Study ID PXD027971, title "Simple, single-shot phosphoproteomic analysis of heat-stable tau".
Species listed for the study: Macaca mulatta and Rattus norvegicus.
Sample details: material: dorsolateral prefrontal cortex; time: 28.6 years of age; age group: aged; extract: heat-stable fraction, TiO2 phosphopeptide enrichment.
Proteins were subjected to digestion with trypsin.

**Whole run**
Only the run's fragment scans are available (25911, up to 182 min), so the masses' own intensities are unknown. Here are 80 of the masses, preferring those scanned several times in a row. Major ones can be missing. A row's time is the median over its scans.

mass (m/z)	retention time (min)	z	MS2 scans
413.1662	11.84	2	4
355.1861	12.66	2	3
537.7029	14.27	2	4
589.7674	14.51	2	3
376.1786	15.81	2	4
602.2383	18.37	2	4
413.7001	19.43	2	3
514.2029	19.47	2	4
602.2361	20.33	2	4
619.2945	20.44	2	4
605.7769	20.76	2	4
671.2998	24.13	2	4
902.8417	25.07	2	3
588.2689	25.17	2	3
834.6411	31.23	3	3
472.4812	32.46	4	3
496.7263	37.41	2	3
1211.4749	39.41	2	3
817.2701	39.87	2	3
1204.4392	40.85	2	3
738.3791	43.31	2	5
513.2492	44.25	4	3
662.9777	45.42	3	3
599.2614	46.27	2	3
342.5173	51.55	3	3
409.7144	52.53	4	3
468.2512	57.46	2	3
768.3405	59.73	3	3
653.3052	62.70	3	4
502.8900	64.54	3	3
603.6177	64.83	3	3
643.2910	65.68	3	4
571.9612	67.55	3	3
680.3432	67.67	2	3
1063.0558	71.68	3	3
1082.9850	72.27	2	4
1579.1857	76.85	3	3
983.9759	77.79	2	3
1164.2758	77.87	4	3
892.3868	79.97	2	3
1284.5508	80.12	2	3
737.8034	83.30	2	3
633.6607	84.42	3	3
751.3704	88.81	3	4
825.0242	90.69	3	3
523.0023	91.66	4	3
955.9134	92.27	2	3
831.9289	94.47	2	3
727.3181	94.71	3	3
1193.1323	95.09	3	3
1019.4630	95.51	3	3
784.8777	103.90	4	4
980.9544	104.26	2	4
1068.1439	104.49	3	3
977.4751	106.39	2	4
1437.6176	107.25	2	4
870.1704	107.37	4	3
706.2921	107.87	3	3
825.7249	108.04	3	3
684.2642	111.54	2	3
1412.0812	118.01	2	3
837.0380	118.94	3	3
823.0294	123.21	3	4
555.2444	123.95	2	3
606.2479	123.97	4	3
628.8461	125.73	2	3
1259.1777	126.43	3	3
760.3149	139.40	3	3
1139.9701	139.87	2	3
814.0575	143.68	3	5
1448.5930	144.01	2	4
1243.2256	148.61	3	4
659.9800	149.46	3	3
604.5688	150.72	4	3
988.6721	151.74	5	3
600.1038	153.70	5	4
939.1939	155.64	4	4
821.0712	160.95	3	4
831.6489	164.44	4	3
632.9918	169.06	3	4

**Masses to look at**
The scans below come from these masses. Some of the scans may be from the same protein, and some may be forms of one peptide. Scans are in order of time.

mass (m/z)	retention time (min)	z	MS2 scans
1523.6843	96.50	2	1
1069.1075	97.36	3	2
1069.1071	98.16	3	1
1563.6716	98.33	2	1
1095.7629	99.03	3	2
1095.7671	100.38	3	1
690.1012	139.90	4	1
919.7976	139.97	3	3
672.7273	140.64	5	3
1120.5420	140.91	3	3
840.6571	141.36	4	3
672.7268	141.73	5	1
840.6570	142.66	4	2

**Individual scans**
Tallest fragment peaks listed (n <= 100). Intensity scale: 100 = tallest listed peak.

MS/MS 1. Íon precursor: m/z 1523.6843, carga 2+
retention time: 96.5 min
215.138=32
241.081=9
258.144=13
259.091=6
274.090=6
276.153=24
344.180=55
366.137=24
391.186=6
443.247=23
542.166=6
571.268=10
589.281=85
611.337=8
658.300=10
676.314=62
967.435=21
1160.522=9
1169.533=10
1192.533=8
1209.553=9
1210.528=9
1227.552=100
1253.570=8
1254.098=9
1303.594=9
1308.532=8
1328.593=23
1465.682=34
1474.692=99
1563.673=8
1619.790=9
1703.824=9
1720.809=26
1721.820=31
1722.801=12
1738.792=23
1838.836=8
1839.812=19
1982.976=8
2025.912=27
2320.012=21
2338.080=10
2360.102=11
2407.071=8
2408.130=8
Matched peaks: 276.153 -> y2 +EK; 391.186 -> y3 +D; 589.281 -> y5 +PT; 676.314 -> y6 +S; 967.435 -> y8 +YQ; 1227.552 -> y10 +PY; 1328.593 -> y11 +T; 1465.682 -> y12 +H; 1838.836 -> y17; 215.138 -> b2 +TL; 344.180 -> b3 +E; 443.247 -> b4 +V; 258.144 -> y2-H2O; 571.268 -> y5-H2O; 658.300 -> y6-H2O; 1209.553 -> y10-H2O; 1210.528 -> y10-NH3; 2320.012 -> y22-H3PO4; 1160.522 -> y22-H3PO4++; 2407.071 -> y23-H3PO4; 1253.570 -> y24-H3PO4++; 611.337 -> b6-H2O; 1563.673 -> b16-H2O; 1721.820 -> b18-H3PO4; 2360.102 -> b23-H3PO4; 1474.692 -> precursor-H3PO4++
Best match: TLEVVSPS(+79.97)Q(+0.98)SVTGSAGHTPYYQSPTDEK - 0.90

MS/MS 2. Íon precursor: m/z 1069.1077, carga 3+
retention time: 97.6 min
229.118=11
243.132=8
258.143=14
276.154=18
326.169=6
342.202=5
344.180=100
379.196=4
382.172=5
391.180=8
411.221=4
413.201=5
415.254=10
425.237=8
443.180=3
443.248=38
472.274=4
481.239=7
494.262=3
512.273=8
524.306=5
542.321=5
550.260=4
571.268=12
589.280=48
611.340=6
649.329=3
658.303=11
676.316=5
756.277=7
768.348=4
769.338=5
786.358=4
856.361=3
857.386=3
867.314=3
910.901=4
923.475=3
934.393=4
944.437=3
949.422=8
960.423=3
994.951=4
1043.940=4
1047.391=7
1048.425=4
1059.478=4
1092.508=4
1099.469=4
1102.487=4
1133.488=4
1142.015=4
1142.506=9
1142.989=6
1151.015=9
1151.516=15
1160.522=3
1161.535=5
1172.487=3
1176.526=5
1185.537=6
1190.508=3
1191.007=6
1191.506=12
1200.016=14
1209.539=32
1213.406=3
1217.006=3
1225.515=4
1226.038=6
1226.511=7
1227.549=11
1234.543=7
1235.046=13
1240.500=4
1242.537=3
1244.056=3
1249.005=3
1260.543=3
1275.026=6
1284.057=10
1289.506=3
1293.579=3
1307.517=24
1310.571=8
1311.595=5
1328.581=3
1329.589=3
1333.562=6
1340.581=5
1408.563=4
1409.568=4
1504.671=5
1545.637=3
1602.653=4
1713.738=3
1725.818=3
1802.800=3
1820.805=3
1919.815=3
Relative to scan 1, the neutral mass is about 158.95 Da heavier. Recurring here: scan 1's b3, b4, y2, y3 and y5.
Matched peaks: 276.154 -> y2 +EK; 391.180 -> y3 +D; 589.280 -> y5 +PT; 756.277 -> y6 +S(+79.97); 1047.391 -> y8 +YQ; 1307.517 -> y10 +PY; 1408.563 -> y11 +T; 1545.637 -> y12 +H; 1602.653 -> y13 +G; 1249.005 -> y22++; 344.180 -> b3 +TLE; 443.248 -> b4 +V; 542.321 -> b5 +V; 1225.515 -> b22++; 258.143 -> y2-H2O; 571.268 -> y5-H2O; 658.303 -> y6-H3PO4; 786.358 -> y7-H3PO4; 867.314 -> y7-NH3; 949.422 -> y8-H3PO4; 1209.539 -> y10-H3PO4; 1289.506 -> y10-H2O; 1310.571 -> y11-H3PO4; 1504.671 -> y13-H3PO4; 1820.805 -> y17-H3PO4; 910.901 -> y17-H3PO4++; 1043.940 -> y19-H3PO4++; 1200.016 -> y22-H3PO4++; 326.169 -> b3-H2O; 425.237 -> b4-H2O; 524.306 -> b5-H2O; 611.340 -> b6-H3PO4; 923.475 -> b9-H3PO4; 1176.526 -> b22-H3PO4++; 1217.006 -> b22-NH3++; 415.254 -> a4; 229.118 -> int EV; 243.132 -> int LE; 342.202 -> int LEV; 1409.568 -> y11 isotope
Best match: TLEVVS(+79.97)PSQS(+79.97)VTGSAGHTPYYQS(+79.97)PTDEK - 0.90 / TLEVVS(+79.97)PS(+79.97)QSVTGSAGHTPYYQS(+79.97)PTDEK - 0.05

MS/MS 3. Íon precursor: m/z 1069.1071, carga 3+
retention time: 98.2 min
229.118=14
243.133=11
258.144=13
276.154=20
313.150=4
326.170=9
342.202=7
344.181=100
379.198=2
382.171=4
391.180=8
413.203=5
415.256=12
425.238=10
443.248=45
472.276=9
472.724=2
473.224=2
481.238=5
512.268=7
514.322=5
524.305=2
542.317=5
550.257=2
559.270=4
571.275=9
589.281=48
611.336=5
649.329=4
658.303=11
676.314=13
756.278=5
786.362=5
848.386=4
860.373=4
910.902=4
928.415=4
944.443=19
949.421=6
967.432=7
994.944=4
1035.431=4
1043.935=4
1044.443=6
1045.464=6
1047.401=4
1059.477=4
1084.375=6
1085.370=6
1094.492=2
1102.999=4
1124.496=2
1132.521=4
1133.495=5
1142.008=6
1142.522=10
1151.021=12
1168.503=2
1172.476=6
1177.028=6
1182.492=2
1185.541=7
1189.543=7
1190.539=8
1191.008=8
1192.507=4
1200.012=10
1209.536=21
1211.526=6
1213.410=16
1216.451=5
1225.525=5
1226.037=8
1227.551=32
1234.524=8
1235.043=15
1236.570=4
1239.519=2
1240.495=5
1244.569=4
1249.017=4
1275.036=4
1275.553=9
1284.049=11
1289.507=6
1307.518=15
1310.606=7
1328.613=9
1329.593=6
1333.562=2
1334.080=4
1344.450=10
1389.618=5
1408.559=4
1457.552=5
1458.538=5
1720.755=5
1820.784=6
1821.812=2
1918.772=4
Matched peaks: none made
Best match: unknown

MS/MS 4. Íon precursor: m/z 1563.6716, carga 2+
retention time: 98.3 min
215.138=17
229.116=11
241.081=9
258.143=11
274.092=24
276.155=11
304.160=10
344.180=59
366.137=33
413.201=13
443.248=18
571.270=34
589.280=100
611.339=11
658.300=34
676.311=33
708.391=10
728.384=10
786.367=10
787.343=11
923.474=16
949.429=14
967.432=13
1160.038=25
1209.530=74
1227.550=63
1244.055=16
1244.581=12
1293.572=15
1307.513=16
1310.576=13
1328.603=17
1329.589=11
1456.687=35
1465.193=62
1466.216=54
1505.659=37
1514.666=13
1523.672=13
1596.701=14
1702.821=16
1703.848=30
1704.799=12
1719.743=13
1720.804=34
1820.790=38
Matched peaks: 276.155 -> y2 +EK; 589.280 -> y5 +PTD; 676.311 -> y6 +S; 967.432 -> y8 +YQ; 1227.550 -> y10 +PY; 215.138 -> b2 +TL; 344.180 -> b3 +E; 443.248 -> b4 +V; 258.143 -> y2-H2O; 571.270 -> y5-H2O; 658.300 -> y6-H2O; 787.343 -> y7-NH3; 949.429 -> y8-H2O; 1209.530 -> y10-H2O; 1310.576 -> y11-H3PO4; 1719.743 -> y16-H3PO4; 1820.790 -> y17-H3PO4; 611.339 -> b6-H3PO4; 708.391 -> b7-H3PO4; 923.474 -> b9-H3PO4; 229.116 -> int EV
Best match: TLEVVS(+79.97)PSQSVTGSAGHT(+79.97)PYYQSPTDEK selected as M+1 - 0.30 / TLEVVS(+79.97)PSQSVTGS(+79.97)AGHTPYYQSPTDEK selected as M+1 - 0.25 / TLEVVSPS(+79.97)QSVTGSAGHT(+79.97)PYYQSPTDEK selected as M+1 - 0.10 / TLEVVSPS(+79.97)QSVTGS(+79.97)AGHTPYYQSPTDEK selected as M+1 - 0.10

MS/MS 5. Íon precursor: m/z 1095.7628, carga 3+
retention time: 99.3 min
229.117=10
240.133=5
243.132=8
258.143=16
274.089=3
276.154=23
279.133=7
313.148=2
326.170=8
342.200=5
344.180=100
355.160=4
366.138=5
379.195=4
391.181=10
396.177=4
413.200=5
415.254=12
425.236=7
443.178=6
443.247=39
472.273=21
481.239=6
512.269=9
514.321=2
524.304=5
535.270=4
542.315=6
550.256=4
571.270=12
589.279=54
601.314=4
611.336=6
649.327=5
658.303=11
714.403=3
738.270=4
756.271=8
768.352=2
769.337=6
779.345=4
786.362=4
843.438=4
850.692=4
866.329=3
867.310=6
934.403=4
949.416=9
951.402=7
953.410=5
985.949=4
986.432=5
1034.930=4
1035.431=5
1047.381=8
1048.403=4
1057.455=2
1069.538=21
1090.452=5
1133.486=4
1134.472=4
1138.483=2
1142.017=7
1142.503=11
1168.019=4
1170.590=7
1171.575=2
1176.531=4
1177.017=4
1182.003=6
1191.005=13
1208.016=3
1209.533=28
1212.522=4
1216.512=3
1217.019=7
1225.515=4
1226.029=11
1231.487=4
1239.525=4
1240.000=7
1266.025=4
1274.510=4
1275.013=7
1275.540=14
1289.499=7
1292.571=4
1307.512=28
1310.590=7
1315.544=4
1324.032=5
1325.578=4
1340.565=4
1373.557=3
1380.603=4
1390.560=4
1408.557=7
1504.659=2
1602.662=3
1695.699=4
Matched peaks: 276.154 -> y2 +EK; 391.181 -> y3 +D; 589.279 -> y5 +PT; 756.271 -> y6 +S(+79.97); 1307.512 -> y10; 1408.557 -> y11 +T; 344.180 -> b3 +TLE; 443.247 -> b4 +V; 542.315 -> b5 +V; 258.143 -> y2-H2O; 571.270 -> y5-H2O; 658.303 -> y6-H3PO4; 738.270 -> y6-H2O; 786.362 -> y7-H3PO4; 866.329 -> y7-H2O; 867.310 -> y7-NH3; 949.416 -> y8-H3PO4; 1209.533 -> y10-H3PO4; 1289.499 -> y10-H2O; 1310.590 -> y11-H3PO4; 1390.560 -> y11-H2O; 1504.659 -> y13-H3PO4; 1240.000 -> y22-H3PO4++; 326.170 -> b3-H2O; 425.236 -> b4-H2O; 524.304 -> b5-H2O; 611.336 -> b6-H3PO4; 1216.512 -> b22-H3PO4++; 415.254 -> a4; 514.321 -> a5; 229.117 -> int EV; 243.132 -> int LE; 342.200 -> int LEV; 366.138 -> int VVS(+79.97); 443.178 -> int PTDE; 1217.019 -> b22-H3PO4++ isotope
Best match: TLEVVS(+79.97)PS(+79.97)QS(+79.97)VTGSAGHTPYYQS(+79.97)PTDEK - 0.25 / TLEVVS(+79.97)PS(+79.97)QSVTGS(+79.97)AGHTPYYQS(+79.97)PTDEK - 0.15 / TLEVVS(+79.97)PSQS(+79.97)VTGS(+79.97)AGHTPYYQS(+79.97)PTDEK - 0.15 / TLEVVS(+79.97)PSQS(+79.97)VT(+79.97)GSAGHTPYYQS(+79.97)PTDEK - 0.15

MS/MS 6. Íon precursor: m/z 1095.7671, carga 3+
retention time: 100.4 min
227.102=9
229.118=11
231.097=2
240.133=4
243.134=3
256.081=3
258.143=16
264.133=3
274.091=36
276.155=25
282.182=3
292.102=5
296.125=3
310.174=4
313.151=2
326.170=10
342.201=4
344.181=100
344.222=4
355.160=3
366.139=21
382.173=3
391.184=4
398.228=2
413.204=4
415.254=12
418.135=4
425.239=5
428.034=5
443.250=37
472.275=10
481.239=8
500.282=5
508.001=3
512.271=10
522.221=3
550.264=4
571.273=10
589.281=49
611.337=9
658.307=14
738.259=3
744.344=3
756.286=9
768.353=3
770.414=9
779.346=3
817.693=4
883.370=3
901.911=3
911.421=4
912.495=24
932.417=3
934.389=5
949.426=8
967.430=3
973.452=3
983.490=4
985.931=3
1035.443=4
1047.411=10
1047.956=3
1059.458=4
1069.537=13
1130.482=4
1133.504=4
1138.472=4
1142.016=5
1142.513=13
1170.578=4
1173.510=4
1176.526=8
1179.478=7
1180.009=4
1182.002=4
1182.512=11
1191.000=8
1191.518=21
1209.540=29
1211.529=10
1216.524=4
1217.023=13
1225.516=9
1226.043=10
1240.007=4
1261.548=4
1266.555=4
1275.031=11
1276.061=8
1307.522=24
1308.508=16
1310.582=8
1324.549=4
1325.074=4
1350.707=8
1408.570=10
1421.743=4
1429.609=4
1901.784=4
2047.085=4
Matched peaks: 276.155 -> y2 +EK; 391.184 -> y3 +D; 589.281 -> y5 +PT; 756.286 -> y6 +S(+79.97); 1047.411 -> y8 +YQ; 1307.522 -> y10 +PY; 1408.570 -> y11 +T; 344.181 -> b3 +TLE; 443.250 -> b4 +V; 258.143 -> y2-H2O; 571.273 -> y5-H2O; 658.307 -> y6-H3PO4; 738.259 -> y6-H2O; 949.426 -> y8-H3PO4; 1209.540 -> y10-H3PO4; 1310.582 -> y11-H3PO4; 1901.784 -> y17-NH3; 1240.007 -> y22-H3PO4++; 326.170 -> b3-H2O; 425.239 -> b4-H2O; 611.337 -> b6-H3PO4; 1216.524 -> b22-H3PO4++; 415.254 -> a4; 229.118 -> int EV; 243.134 -> int LE; 342.201 -> int LEV
Best match: TLEVVS(+79.97)PS(+79.97)QS(+79.97)VTGSAGHTPYYQS(+79.97)PTDEK - 0.20 / TLEVVS(+79.97)PS(+79.97)QSVTGS(+79.97)AGHTPYYQS(+79.97)PTDEK - 0.20 / TLEVVS(+79.97)PSQS(+79.97)VTGS(+79.97)AGHTPYYQS(+79.97)PTDEK - 0.20 / TLEVVS(+79.97)PSQS(+79.97)VT(+79.97)GSAGHTPYYQS(+79.97)PTDEK - 0.10

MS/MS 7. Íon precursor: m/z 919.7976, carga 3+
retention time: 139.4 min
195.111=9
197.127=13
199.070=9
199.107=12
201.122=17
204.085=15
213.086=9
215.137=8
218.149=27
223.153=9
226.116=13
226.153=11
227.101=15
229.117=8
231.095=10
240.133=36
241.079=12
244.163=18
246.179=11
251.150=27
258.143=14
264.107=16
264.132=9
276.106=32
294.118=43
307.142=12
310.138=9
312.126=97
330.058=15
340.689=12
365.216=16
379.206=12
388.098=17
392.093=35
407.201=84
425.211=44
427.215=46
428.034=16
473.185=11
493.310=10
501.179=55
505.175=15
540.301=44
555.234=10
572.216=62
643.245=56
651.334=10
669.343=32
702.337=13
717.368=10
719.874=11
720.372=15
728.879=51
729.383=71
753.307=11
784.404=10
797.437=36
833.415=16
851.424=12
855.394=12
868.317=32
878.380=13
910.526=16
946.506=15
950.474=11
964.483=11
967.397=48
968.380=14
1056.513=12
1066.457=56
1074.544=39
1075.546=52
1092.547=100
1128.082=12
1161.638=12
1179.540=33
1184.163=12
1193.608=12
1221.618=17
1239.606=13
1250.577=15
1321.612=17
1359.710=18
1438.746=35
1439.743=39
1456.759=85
Matched peaks: 218.149 -> y2 +AK; 1092.547 -> y10; 1359.710 -> y13 +PAV; 1456.759 -> y14 +P; 728.879 -> y14++; 392.093 -> b3 +S(+79.97)SH; 505.175 -> b4 +L; 833.415 -> b15++; 201.122 -> y2-NH3; 258.143 -> y5-H2O++; 1074.544 -> y10-H2O; 1438.746 -> y14-H2O; 1439.743 -> y14-NH3; 719.874 -> y14-H2O++; 720.372 -> y14-NH3++; 784.404 -> y15-NH3++; 294.118 -> b3-H3PO4; 407.201 -> b4-H3PO4; 946.506 -> b9-H3PO4; 1075.546 -> b10-H3PO4; 1221.618 -> b23-H3PO4++; 365.216 -> int PPAV; 427.215 -> int PTEV; 540.301 -> int PTEVI; 669.343 -> int PTEVIE; 729.383 -> y14++ isotope
Best match: S(+79.97)SHLPTEVIEKPPAVPVSFEISDAK - 0.60 / SSHLPT(+79.97)EVIEKPPAVPVSFEISDAK - 0.15 / SS(+79.97)HLPTEVIEKPPAVPVSFEISDAK - 0.15

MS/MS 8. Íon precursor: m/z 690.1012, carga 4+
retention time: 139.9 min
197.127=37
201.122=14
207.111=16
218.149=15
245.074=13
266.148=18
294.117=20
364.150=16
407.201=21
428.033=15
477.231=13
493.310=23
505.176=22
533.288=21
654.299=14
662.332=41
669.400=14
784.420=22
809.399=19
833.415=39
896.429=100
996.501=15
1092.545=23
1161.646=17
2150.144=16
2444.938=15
Matched peaks: 218.149 -> y2 +AK; 533.288 -> y5 +ISD; 662.332 -> y6 +E; 809.399 -> y7 +F; 896.429 -> y8 +S; 1092.545 -> y10 +PV; 505.176 -> b4; 833.415 -> b15++; 201.122 -> y2-NH3; 294.117 -> b3-H3PO4; 407.201 -> b4-H3PO4; 784.420 -> b15-H3PO4++; 197.127 -> int VP; 266.148 -> int PPA; 364.150 -> int SFE; 477.231 -> int SFEI
Best match: SS(+79.97)HLPTEVIEKPPAVPVSFEISDAK - 0.55 / S(+79.97)SHLPTEVIEKPPAVPVSFEISDAK - 0.35

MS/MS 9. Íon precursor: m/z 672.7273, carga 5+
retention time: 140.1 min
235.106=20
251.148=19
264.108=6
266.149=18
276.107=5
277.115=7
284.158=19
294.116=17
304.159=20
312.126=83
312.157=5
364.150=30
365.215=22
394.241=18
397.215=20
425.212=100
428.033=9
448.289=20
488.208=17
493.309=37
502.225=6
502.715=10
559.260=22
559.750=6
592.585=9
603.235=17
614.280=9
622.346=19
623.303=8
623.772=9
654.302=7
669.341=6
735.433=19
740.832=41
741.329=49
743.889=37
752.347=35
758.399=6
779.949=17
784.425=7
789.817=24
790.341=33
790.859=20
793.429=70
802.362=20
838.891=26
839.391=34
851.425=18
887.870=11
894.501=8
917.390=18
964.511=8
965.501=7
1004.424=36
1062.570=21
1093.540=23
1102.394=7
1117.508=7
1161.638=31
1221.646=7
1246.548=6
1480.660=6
Matched peaks: 304.159 -> y2 +ER; 1102.394 -> y9; 789.817 -> y13++; 887.870 -> y15++ +PV; 312.126 -> b3 +SSH; 425.212 -> b4 +L; 623.303 -> b6 +PT; 312.157 -> b6++; 752.347 -> b7 +E; 851.425 -> b8 +V; 964.511 -> b9 +I; 1093.540 -> b10 +E; 1221.646 -> b11 +K; 743.889 -> b14++ +PPA; 793.429 -> b15++ +V; 488.208 -> y4-H3PO4; 603.235 -> y5-H3PO4; 802.362 -> y7-H3PO4; 917.390 -> y8-H3PO4; 1004.424 -> y9-H3PO4; 502.715 -> y9-H3PO4++; 1117.508 -> y10-H3PO4; 559.260 -> y10-H3PO4++; 1246.548 -> y11-H3PO4; 623.772 -> y11-H3PO4++; 1480.660 -> y13-H3PO4; 740.832 -> y13-H3PO4++; 838.891 -> y15-H3PO4++; 294.116 -> b3-H2O; 784.425 -> b15-H2O++; 397.215 -> a4; 235.106 -> int SF; 251.148 -> int HL; 266.149 -> int PPA; 277.115 -> int FE; 284.158 -> int PVS; 365.215 -> int PPAV; 394.241 -> int KPPA; 669.341 -> int PTEVIE; 741.329 -> y13-H3PO4++ isotope; 839.391 -> y15-H3PO4++ isotope
Best match: SSHLPTEVIEKPPAVPVSFEISDAKDDS(+79.97)ER - 0.99

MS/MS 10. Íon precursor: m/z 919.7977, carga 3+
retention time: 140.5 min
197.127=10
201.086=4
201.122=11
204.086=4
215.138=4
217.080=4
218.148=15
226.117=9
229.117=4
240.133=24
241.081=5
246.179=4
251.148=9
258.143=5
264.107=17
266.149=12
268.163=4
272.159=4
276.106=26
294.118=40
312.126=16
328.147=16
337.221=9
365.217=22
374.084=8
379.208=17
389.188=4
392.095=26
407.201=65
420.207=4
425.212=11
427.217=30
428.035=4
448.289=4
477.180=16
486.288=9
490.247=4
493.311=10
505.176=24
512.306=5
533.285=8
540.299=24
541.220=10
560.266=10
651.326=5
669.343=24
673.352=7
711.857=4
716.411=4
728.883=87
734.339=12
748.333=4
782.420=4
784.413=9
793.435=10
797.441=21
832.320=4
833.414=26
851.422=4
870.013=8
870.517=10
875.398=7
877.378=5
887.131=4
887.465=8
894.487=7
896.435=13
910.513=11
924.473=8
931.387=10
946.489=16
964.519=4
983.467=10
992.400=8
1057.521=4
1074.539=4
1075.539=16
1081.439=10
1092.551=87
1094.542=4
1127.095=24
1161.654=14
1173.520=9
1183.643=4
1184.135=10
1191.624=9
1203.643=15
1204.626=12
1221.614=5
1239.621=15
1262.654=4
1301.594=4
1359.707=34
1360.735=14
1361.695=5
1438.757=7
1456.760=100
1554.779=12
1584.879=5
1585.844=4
Matched peaks: 218.148 -> y2 +AK; 420.207 -> y4 +SD; 533.285 -> y5 +I; 896.435 -> y8 +SFE; 1092.551 -> y10 +PV; 1191.624 -> y11 +V; 1262.654 -> y12 +A; 1359.707 -> y13 +P; 1456.760 -> y14 +P; 728.883 -> y14++; 1584.879 -> y15 +K; 1127.095 -> y21++; 1183.643 -> y22++ +L; 392.095 -> b3 +S(+79.97)SH; 505.176 -> b4 +L; 832.320 -> b7 +PTE; 931.387 -> b8 +V; 1173.520 -> b10 +IE; 1301.594 -> b11 +K; 833.414 -> b15++; 201.122 -> y2-NH3; 258.143 -> y5-H2O++; 1074.539 -> y10-H2O; 1438.757 -> y14-H2O; 294.118 -> b3-H3PO4; 374.084 -> b3-H2O; 407.201 -> b4-H3PO4; 734.339 -> b7-H3PO4; 946.489 -> b9-H3PO4; 1075.539 -> b10-H3PO4; 1203.643 -> b11-H3PO4; 784.413 -> b15-H3PO4++; 1221.614 -> b23-H3PO4++; 477.180 -> a4; 887.131 -> precursor-H3PO4+++; 197.127 -> int VP; 229.117 -> int EV; 251.148 -> int HL; 266.149 -> int PPA; 268.163 -> int PAV; 328.147 -> int PTE; 365.217 -> int PPAV; 427.217 -> int PTEV; 540.299 -> int PTEVI; 560.266 -> int PVSFE; 669.343 -> int PTEVIE; 673.352 -> int PVSFEI; 887.465 -> precursor-H3PO4+++ isotope; 1184.135 -> y22++ isotope
Best match: S(+79.97)SHLPTEVIEKPPAVPVSFEISDAK - 0.90 / SS(+79.97)HLPTEVIEKPPAVPVSFEISDAK - 0.10

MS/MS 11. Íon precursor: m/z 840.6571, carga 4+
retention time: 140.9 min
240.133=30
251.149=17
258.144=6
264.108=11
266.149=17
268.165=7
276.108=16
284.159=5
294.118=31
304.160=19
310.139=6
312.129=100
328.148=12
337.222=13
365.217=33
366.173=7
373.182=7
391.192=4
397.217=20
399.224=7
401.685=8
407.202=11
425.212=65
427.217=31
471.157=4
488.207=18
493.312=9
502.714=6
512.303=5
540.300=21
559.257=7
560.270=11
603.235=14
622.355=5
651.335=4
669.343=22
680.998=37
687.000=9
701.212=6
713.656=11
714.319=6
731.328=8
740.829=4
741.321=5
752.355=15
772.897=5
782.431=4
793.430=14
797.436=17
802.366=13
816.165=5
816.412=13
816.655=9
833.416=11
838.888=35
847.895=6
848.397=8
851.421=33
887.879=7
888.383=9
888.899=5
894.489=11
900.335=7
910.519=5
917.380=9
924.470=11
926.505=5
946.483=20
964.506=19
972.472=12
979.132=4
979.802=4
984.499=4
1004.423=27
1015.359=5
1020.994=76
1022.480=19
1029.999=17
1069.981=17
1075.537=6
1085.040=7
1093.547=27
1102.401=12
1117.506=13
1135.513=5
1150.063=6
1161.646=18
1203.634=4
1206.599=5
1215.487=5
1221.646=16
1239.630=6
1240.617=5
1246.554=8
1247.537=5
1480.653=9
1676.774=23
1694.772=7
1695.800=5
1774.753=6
The same neutral mass as scan 9, at another charge. Shared peaks include scan 9's b8, b9, b10, b11, b15++, y2, y9 and y15++.
Matched peaks: 304.160 -> y2 +ER; 471.157 -> y3 +S(+79.97); 701.212 -> y5 +DD; 900.335 -> y7 +AK; 1015.359 -> y8 +D; 1102.401 -> y9 +S; 1215.487 -> y10 +I; 1774.753 -> y15; 887.879 -> y15++; 1069.981 -> y19++; 713.656 -> y19+++; 979.132 -> y26+++; 312.129 -> b3 +SSH; 425.212 -> b4 +L; 752.355 -> b7 +PTE; 851.421 -> b8 +V; 964.506 -> b9 +I; 1093.547 -> b10 +E; 1221.646 -> b11 +K; 793.430 -> b15++; 373.182 -> y3-H3PO4; 488.207 -> y4-H3PO4; 603.235 -> y5-H3PO4; 731.328 -> y6-H3PO4; 802.366 -> y7-H3PO4; 401.685 -> y7-H3PO4++; 1004.423 -> y9-H3PO4; 502.714 -> y9-H3PO4++; 1117.506 -> y10-H3PO4; 559.257 -> y10-H3PO4++; 1246.554 -> y11-H3PO4; 1480.653 -> y13-H3PO4; 740.829 -> y13-H3PO4++; 1676.774 -> y15-H3PO4; 838.888 -> y15-H3PO4++; 972.472 -> y18-H3PO4++; 1020.994 -> y19-H3PO4++; 1085.040 -> y20-H3PO4++; 294.118 -> b3-H2O; 407.202 -> b4-H2O; 833.416 -> b8-H2O; 1075.537 -> b10-H2O; 1203.634 -> b11-H2O; 651.335 -> b12-NH3++; 397.217 -> a4; 816.165 -> precursor-H3PO4++++; 240.133 -> int EK-H2O; 251.149 -> int HL; 258.144 -> int EK; 266.149 -> int PPA; 268.165 -> int PAV; 284.159 -> int PVS; 310.139 -> int PTE-H2O; 328.148 -> int PTE; 365.217 -> int PPAV; 427.217 -> int PTEV; 540.300 -> int PTEVI; 560.270 -> int PVSFE; 669.343 -> int PTEVIE; 816.412 -> precursor-H3PO4++++ isotope; 888.383 -> y15++ isotope
Best match: SSHLPTEVIEKPPAVPVSFEISDAKDDS(+79.97)ER - 0.99

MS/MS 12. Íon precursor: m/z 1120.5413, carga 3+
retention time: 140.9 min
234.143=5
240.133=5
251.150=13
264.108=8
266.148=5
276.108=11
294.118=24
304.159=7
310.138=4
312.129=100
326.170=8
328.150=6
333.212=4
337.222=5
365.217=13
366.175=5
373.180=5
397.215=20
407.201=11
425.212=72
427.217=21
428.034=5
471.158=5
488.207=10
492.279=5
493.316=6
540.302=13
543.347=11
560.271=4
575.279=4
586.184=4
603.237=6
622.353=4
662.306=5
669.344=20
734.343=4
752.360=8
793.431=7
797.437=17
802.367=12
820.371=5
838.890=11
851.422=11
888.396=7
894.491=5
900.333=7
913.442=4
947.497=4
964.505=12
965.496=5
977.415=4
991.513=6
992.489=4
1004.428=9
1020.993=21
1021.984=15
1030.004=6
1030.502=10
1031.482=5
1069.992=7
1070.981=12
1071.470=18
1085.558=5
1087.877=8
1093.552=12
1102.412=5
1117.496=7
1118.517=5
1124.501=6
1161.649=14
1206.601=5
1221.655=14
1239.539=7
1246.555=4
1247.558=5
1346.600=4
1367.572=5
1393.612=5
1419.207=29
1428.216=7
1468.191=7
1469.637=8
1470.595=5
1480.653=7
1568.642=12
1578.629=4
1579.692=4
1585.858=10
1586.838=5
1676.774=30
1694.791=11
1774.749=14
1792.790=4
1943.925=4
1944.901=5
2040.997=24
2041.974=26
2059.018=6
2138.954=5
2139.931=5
The same neutral mass as scan 9, in a different charge state. Recurring here: scan 9's b7, b8, b9, b10, b11, b15++, y2 and y9.
Matched peaks: 304.159 -> y2 +ER; 471.158 -> y3 +S(+79.97); 586.184 -> y4 +D; 900.333 -> y7 +AKD; 1102.412 -> y9 +SD; 1578.629 -> y13; 1774.749 -> y15 +PV; 2138.954 -> y19; 1069.992 -> y19++; 1468.191 -> y26++; 312.129 -> b3 +SSH; 425.212 -> b4 +L; 752.360 -> b7 +PTE; 851.422 -> b8 +V; 964.505 -> b9 +I; 1093.552 -> b10 +E; 1221.655 -> b11 +K; 1585.858 -> b15; 793.431 -> b15++; 373.180 -> y3-H3PO4; 488.207 -> y4-H3PO4; 603.237 -> y5-H3PO4; 802.367 -> y7-H3PO4; 1004.428 -> y9-H3PO4; 1117.496 -> y10-H3PO4; 1246.555 -> y11-H3PO4; 1393.612 -> y12-H3PO4; 1480.653 -> y13-H3PO4; 1676.774 -> y15-H3PO4; 838.890 -> y15-H3PO4++; 1943.925 -> y18-H3PO4; 2040.997 -> y19-H3PO4; 1020.993 -> y19-H3PO4++; 1419.207 -> y26-H3PO4++; 294.118 -> b3-H2O; 407.201 -> b4-H2O; 734.343 -> b7-H2O; 397.215 -> a4; 1087.877 -> precursor-H3PO4+++; 251.150 -> int HL; 266.148 -> int PPA; 310.138 -> int PTE-H2O; 328.150 -> int PTE; 365.217 -> int PPAV; 427.217 -> int PTEV; 540.302 -> int PTEVI; 560.271 -> int PVSFE; 669.344 -> int PTEVIE; 1247.558 -> y11-H3PO4 isotope
Best match: SSHLPTEVIEKPPAVPVSFEISDAKDDS(+79.97)ER - 0.99

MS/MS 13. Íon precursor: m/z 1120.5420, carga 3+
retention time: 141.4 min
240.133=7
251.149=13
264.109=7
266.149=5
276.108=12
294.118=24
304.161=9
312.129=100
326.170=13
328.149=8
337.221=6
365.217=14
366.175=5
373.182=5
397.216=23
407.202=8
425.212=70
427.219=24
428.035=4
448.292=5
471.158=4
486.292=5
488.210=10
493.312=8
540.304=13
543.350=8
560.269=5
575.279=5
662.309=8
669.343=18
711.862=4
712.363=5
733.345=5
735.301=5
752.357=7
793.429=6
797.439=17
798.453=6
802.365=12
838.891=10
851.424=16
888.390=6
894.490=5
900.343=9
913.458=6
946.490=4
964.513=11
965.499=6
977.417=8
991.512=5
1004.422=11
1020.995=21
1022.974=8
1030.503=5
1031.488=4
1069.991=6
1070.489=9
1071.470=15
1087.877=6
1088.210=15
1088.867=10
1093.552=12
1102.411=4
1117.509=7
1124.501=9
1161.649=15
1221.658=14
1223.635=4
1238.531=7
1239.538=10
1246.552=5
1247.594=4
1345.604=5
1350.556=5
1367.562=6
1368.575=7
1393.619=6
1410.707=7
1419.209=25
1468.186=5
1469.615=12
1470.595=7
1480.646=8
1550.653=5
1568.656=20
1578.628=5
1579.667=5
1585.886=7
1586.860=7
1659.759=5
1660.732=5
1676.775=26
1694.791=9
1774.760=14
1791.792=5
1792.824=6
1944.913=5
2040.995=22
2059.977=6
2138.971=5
Same precursor as scan 12. Shared peaks include that scan's y3, y7, y9, y13, y15, y19, y19++ and y26++.
Matched peaks: 304.161 -> y2 +ER; 471.158 -> y3 +S(+79.97); 900.343 -> y7; 1102.411 -> y9 +SD; 1578.628 -> y13; 1774.760 -> y15 +PV; 2138.971 -> y19; 1069.991 -> y19++; 1468.186 -> y26++; 312.129 -> b3 +SSH; 425.212 -> b4 +L; 752.357 -> b7 +PTE; 851.424 -> b8 +V; 964.513 -> b9 +I; 1093.552 -> b10 +E; 1221.658 -> b11 +K; 1585.886 -> b15; 793.429 -> b15++; 373.182 -> y3-H3PO4; 488.210 -> y4-H3PO4; 366.175 -> y6-H3PO4++; 802.365 -> y7-H3PO4; 1004.422 -> y9-H3PO4; 1117.509 -> y10-H3PO4; 1246.552 -> y11-H3PO4; 1393.619 -> y12-H3PO4; 1480.646 -> y13-H3PO4; 1676.775 -> y15-H3PO4; 838.891 -> y15-H3PO4++; 2040.995 -> y19-H3PO4; 1020.995 -> y19-H3PO4++; 1419.209 -> y26-H3PO4++; 294.118 -> b3-H2O; 407.202 -> b4-H2O; 946.490 -> b9-H2O; 397.216 -> a4; 1087.877 -> precursor-H3PO4+++; 251.149 -> int HL; 266.149 -> int PPA; 328.149 -> int PTE; 365.217 -> int PPAV; 427.219 -> int PTEV; 540.304 -> int PTEVI; 560.269 -> int PVSFE; 669.343 -> int PTEVIE; 1070.489 -> y19++ isotope; 1088.210 -> precursor-H3PO4+++ isotope
Best match: SSHLPTEVIEKPPAVPVSFEISDAKDDS(+79.97)ER - 0.99

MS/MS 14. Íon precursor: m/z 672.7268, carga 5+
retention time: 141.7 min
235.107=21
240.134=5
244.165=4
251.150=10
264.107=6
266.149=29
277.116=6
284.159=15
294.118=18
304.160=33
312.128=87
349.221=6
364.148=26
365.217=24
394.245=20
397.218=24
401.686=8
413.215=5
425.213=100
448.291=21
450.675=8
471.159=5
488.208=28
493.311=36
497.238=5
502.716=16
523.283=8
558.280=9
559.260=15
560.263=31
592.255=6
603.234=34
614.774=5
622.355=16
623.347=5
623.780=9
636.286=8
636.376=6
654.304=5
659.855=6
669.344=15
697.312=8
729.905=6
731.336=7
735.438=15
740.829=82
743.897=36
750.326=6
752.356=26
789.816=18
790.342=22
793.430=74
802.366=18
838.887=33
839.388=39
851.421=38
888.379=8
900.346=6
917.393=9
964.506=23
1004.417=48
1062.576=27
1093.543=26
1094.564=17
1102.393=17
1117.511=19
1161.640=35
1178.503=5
The same neutral mass as scan 11, in a different charge state. Shared peaks include that scan's b8, b9, b10, b15++, y2, y3, y7 and y9.
Matched peaks: 304.160 -> y2 +ER; 471.159 -> y3 +S(+79.97); 900.346 -> y7; 450.675 -> y7++; 1102.393 -> y9 +SD; 789.816 -> y13++; 592.255 -> y15+++ +PV; 312.128 -> b3 +SSH; 425.213 -> b4 +L; 752.356 -> b7 +PTE; 851.421 -> b8 +V; 964.506 -> b9 +I; 1093.543 -> b10 +E; 659.855 -> b12++ +KP; 743.897 -> b14++ +PA; 793.430 -> b15++ +V; 488.208 -> y4-H3PO4; 603.234 -> y5-H3PO4; 731.336 -> y6-H3PO4; 802.366 -> y7-H3PO4; 401.686 -> y7-H3PO4++; 917.393 -> y8-H3PO4; 1004.417 -> y9-H3PO4; 502.716 -> y9-H3PO4++; 1117.511 -> y10-H3PO4; 559.260 -> y10-H3PO4++; 623.780 -> y11-H3PO4++; 697.312 -> y12-H3PO4++; 740.829 -> y13-H3PO4++; 838.887 -> y15-H3PO4++; 294.118 -> b3-H2O; 397.218 -> a4; 235.107 -> int SF; 251.150 -> int HL; 266.149 -> int PPA; 277.116 -> int FE; 284.159 -> int PVS; 364.148 -> int SFE; 365.217 -> int PPAV; 394.245 -> int KPPA; 669.344 -> int PTEVIE; 839.388 -> y15-H3PO4++ isotope
Best match: SSHLPTEVIEKPPAVPVSFEISDAKDDS(+79.97)ER - 0.99

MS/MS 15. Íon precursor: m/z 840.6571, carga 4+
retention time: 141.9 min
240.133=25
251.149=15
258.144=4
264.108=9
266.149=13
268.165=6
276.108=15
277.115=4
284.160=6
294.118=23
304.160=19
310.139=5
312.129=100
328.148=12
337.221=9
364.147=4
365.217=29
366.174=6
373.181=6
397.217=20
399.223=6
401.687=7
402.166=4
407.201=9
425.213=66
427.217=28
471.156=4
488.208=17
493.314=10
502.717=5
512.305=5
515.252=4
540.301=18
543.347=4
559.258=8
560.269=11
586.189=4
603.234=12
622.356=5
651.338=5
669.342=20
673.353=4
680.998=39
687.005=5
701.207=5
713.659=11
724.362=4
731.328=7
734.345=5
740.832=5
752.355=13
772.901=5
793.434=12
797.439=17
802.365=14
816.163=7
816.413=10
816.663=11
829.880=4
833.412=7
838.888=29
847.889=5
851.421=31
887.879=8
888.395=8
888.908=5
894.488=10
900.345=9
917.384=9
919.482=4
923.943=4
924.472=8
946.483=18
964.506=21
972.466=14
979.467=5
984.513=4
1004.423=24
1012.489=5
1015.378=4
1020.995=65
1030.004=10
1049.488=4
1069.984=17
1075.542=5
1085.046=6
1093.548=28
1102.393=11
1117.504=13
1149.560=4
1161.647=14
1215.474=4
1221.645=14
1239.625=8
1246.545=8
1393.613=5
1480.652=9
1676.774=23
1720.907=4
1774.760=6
The same precursor as scan 11. The peaks in common include that scan's y7, y8, y9, y10, y15, y15++, y19++ and y19+++.
Matched peaks: 304.160 -> y2 +ER; 471.156 -> y3 +S(+79.97); 586.189 -> y4 +D; 701.207 -> y5 +D; 900.345 -> y7 +AK; 1015.378 -> y8 +D; 1102.393 -> y9 +S; 1215.474 -> y10 +I; 1774.760 -> y15; 887.879 -> y15++; 1069.984 -> y19++; 713.659 -> y19+++; 312.129 -> b3 +SSH; 425.213 -> b4 +L; 752.355 -> b7 +PTE; 851.421 -> b8 +V; 964.506 -> b9 +I; 1093.548 -> b10 +E; 1221.645 -> b11 +K; 793.434 -> b15++; 373.181 -> y3-H3PO4; 488.208 -> y4-H3PO4; 603.234 -> y5-H3PO4; 731.328 -> y6-H3PO4; 366.174 -> y6-H3PO4++; 802.365 -> y7-H3PO4; 401.687 -> y7-H3PO4++; 917.384 -> y8-H3PO4; 1004.423 -> y9-H3PO4; 502.717 -> y9-H3PO4++; 1117.504 -> y10-H3PO4; 559.258 -> y10-H3PO4++; 1246.545 -> y11-H3PO4; 1393.613 -> y12-H3PO4; 1480.652 -> y13-H3PO4; 740.832 -> y13-H3PO4++; 1676.774 -> y15-H3PO4; 838.888 -> y15-H3PO4++; 923.943 -> y17-H3PO4++; 972.466 -> y18-H3PO4++; 1020.995 -> y19-H3PO4++; 1085.046 -> y20-H3PO4++; 1149.560 -> y21-H3PO4++; 294.118 -> b3-H2O; 407.201 -> b4-H2O; 734.345 -> b7-H2O; 833.412 -> b8-H2O; 946.483 -> b9-H2O; 1075.542 -> b10-H2O; 651.338 -> b12-NH3++; 397.217 -> a4; 724.362 -> a7; 816.163 -> precursor-H3PO4++++; 240.133 -> int EK-H2O; 251.149 -> int HL; 258.144 -> int EK; 266.149 -> int PPA; 268.165 -> int PAV; 277.115 -> int FE; 284.160 -> int PVS; 310.139 -> int PTE-H2O; 328.148 -> int PTE; 364.147 -> int SFE; 365.217 -> int PPAV; 427.217 -> int PTEV; 540.301 -> int PTEVI; 560.269 -> int PVSFE; 669.342 -> int PTEVIE; 673.353 -> int PVSFEI; 816.413 -> precursor-H3PO4++++ isotope; 816.663 -> precursor-H3PO4++++ 2nd isotope
Best match: SSHLPTEVIEKPPAVPVSFEISDAKDDS(+79.97)ER - 0.99

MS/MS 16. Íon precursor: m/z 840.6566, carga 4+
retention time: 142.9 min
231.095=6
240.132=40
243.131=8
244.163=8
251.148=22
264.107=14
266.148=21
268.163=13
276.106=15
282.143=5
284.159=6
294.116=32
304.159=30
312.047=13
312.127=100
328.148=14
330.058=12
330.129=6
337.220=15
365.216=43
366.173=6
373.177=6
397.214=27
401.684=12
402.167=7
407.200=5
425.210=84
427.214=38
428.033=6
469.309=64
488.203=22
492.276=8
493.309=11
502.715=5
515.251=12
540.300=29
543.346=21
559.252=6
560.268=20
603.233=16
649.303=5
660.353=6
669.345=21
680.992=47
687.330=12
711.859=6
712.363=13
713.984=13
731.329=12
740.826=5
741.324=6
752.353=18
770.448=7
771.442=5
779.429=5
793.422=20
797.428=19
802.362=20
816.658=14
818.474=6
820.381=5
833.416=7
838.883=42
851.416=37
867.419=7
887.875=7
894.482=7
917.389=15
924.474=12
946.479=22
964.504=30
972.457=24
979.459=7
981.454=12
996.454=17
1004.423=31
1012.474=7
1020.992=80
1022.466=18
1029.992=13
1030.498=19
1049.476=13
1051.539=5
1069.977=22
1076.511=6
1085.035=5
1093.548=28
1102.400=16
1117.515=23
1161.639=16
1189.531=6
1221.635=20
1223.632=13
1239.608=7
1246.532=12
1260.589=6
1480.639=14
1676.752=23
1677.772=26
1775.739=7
Same neutral mass as scan 14, at another charge. Recurring here: that scan's b4, b7, b8, b9, b10, b15++, y2 and y9.
Matched peaks: 304.159 -> y2 +ER; 1102.400 -> y9; 887.875 -> y15++; 1069.977 -> y19++; 312.127 -> b3 +SSH; 425.210 -> b4 +L; 752.353 -> b7 +PTE; 851.416 -> b8 +V; 964.504 -> b9 +I; 1093.548 -> b10 +E; 1221.635 -> b11 +K; 793.422 -> b15++; 373.177 -> y3-H3PO4; 488.203 -> y4-H3PO4; 603.233 -> y5-H3PO4; 731.329 -> y6-H3PO4; 802.362 -> y7-H3PO4; 401.684 -> y7-H3PO4++; 917.389 -> y8-H3PO4; 1004.423 -> y9-H3PO4; 502.715 -> y9-H3PO4++; 1117.515 -> y10-H3PO4; 559.252 -> y10-H3PO4++; 1246.532 -> y11-H3PO4; 1480.639 -> y13-H3PO4; 740.826 -> y13-H3PO4++; 1676.752 -> y15-H3PO4; 838.883 -> y15-H3PO4++; 972.457 -> y18-H3PO4++; 1020.992 -> y19-H3PO4++; 1085.035 -> y20-H3PO4++; 1189.531 -> y21-H2O++; 294.116 -> b3-H2O; 407.200 -> b4-H2O; 833.416 -> b8-H2O; 397.214 -> a4; 231.095 -> int TE; 243.131 -> int IE; 251.148 -> int HL; 266.148 -> int PPA; 268.163 -> int PAV; 284.159 -> int PVS; 328.148 -> int PTE; 365.216 -> int PPAV; 427.214 -> int PTEV; 540.300 -> int PTEVI; 560.268 -> int PVSFE; 741.324 -> y13-H3PO4++ isotope
Best match: SSHLPTEVIEKPPAVPVSFEISDAKDDS(+79.97)ER - 0.99

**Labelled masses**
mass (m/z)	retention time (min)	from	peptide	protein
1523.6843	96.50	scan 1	TLEVVSPS(+79.97)Q(+0.98)SVTGSAGHTPYYQSPTDEK	Microtubule-associated protein 1B (G7MU92)
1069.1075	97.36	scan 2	TLEVVS(+79.97)PSQS(+79.97)VTGSAGHTPYYQS(+79.97)PTDEK (site uncertain)	Microtubule-associated protein 1B (G7MU92)
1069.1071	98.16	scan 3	unassigned	-
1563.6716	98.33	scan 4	TLEVVS(+79.97)PSQSVTGSAGHT(+79.97)PYYQSPTDEK selected as M+1 (only a guess)	Microtubule-associated protein 1B (G7MU92), if the peptide is right
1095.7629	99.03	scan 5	TLEVVS(+79.97)PS(+79.97)QS(+79.97)VTGSAGHTPYYQS(+79.97)PTDEK (only a guess)	Microtubule-associated protein 1B (G7MU92), if the peptide is right
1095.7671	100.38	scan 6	TLEVVS(+79.97)PS(+79.97)QS(+79.97)VTGSAGHTPYYQS(+79.97)PTDEK (only a guess)	Microtubule-associated protein 1B (G7MU92), if the peptide is right
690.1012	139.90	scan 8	SS(+79.97)HLPTEVIEKPPAVPVSFEISDAK (site uncertain)	Microtubule-associated protein 1B (G7MU92)
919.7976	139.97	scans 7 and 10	S(+79.97)SHLPTEVIEKPPAVPVSFEISDAK (site uncertain)	Microtubule-associated protein 1B (G7MU92)
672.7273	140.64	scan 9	SSHLPTEVIEKPPAVPVSFEISDAKDDS(+79.97)ER	Microtubule-associated protein 1B (G7MU92)
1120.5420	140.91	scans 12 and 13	SSHLPTEVIEKPPAVPVSFEISDAKDDS(+79.97)ER	Microtubule-associated protein 1B (G7MU92)
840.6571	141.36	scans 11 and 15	SSHLPTEVIEKPPAVPVSFEISDAKDDS(+79.97)ER	Microtubule-associated protein 1B (G7MU92)
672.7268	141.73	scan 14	SSHLPTEVIEKPPAVPVSFEISDAKDDS(+79.97)ER	Microtubule-associated protein 1B (G7MU92)
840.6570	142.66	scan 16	SSHLPTEVIEKPPAVPVSFEISDAKDDS(+79.97)ER	Microtubule-associated protein 1B (G7MU92)

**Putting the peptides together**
- Scans 1, 2, 7, 8, 9, 10, 11, 12, 13, 14, 15 and 16: 3 peptides of Microtubule-associated protein 1B (EGK_16567, G7MU92). These scans cover residues 1317-1374 of its 2468 residues. Scans 4, 5 and 6 may belong here too.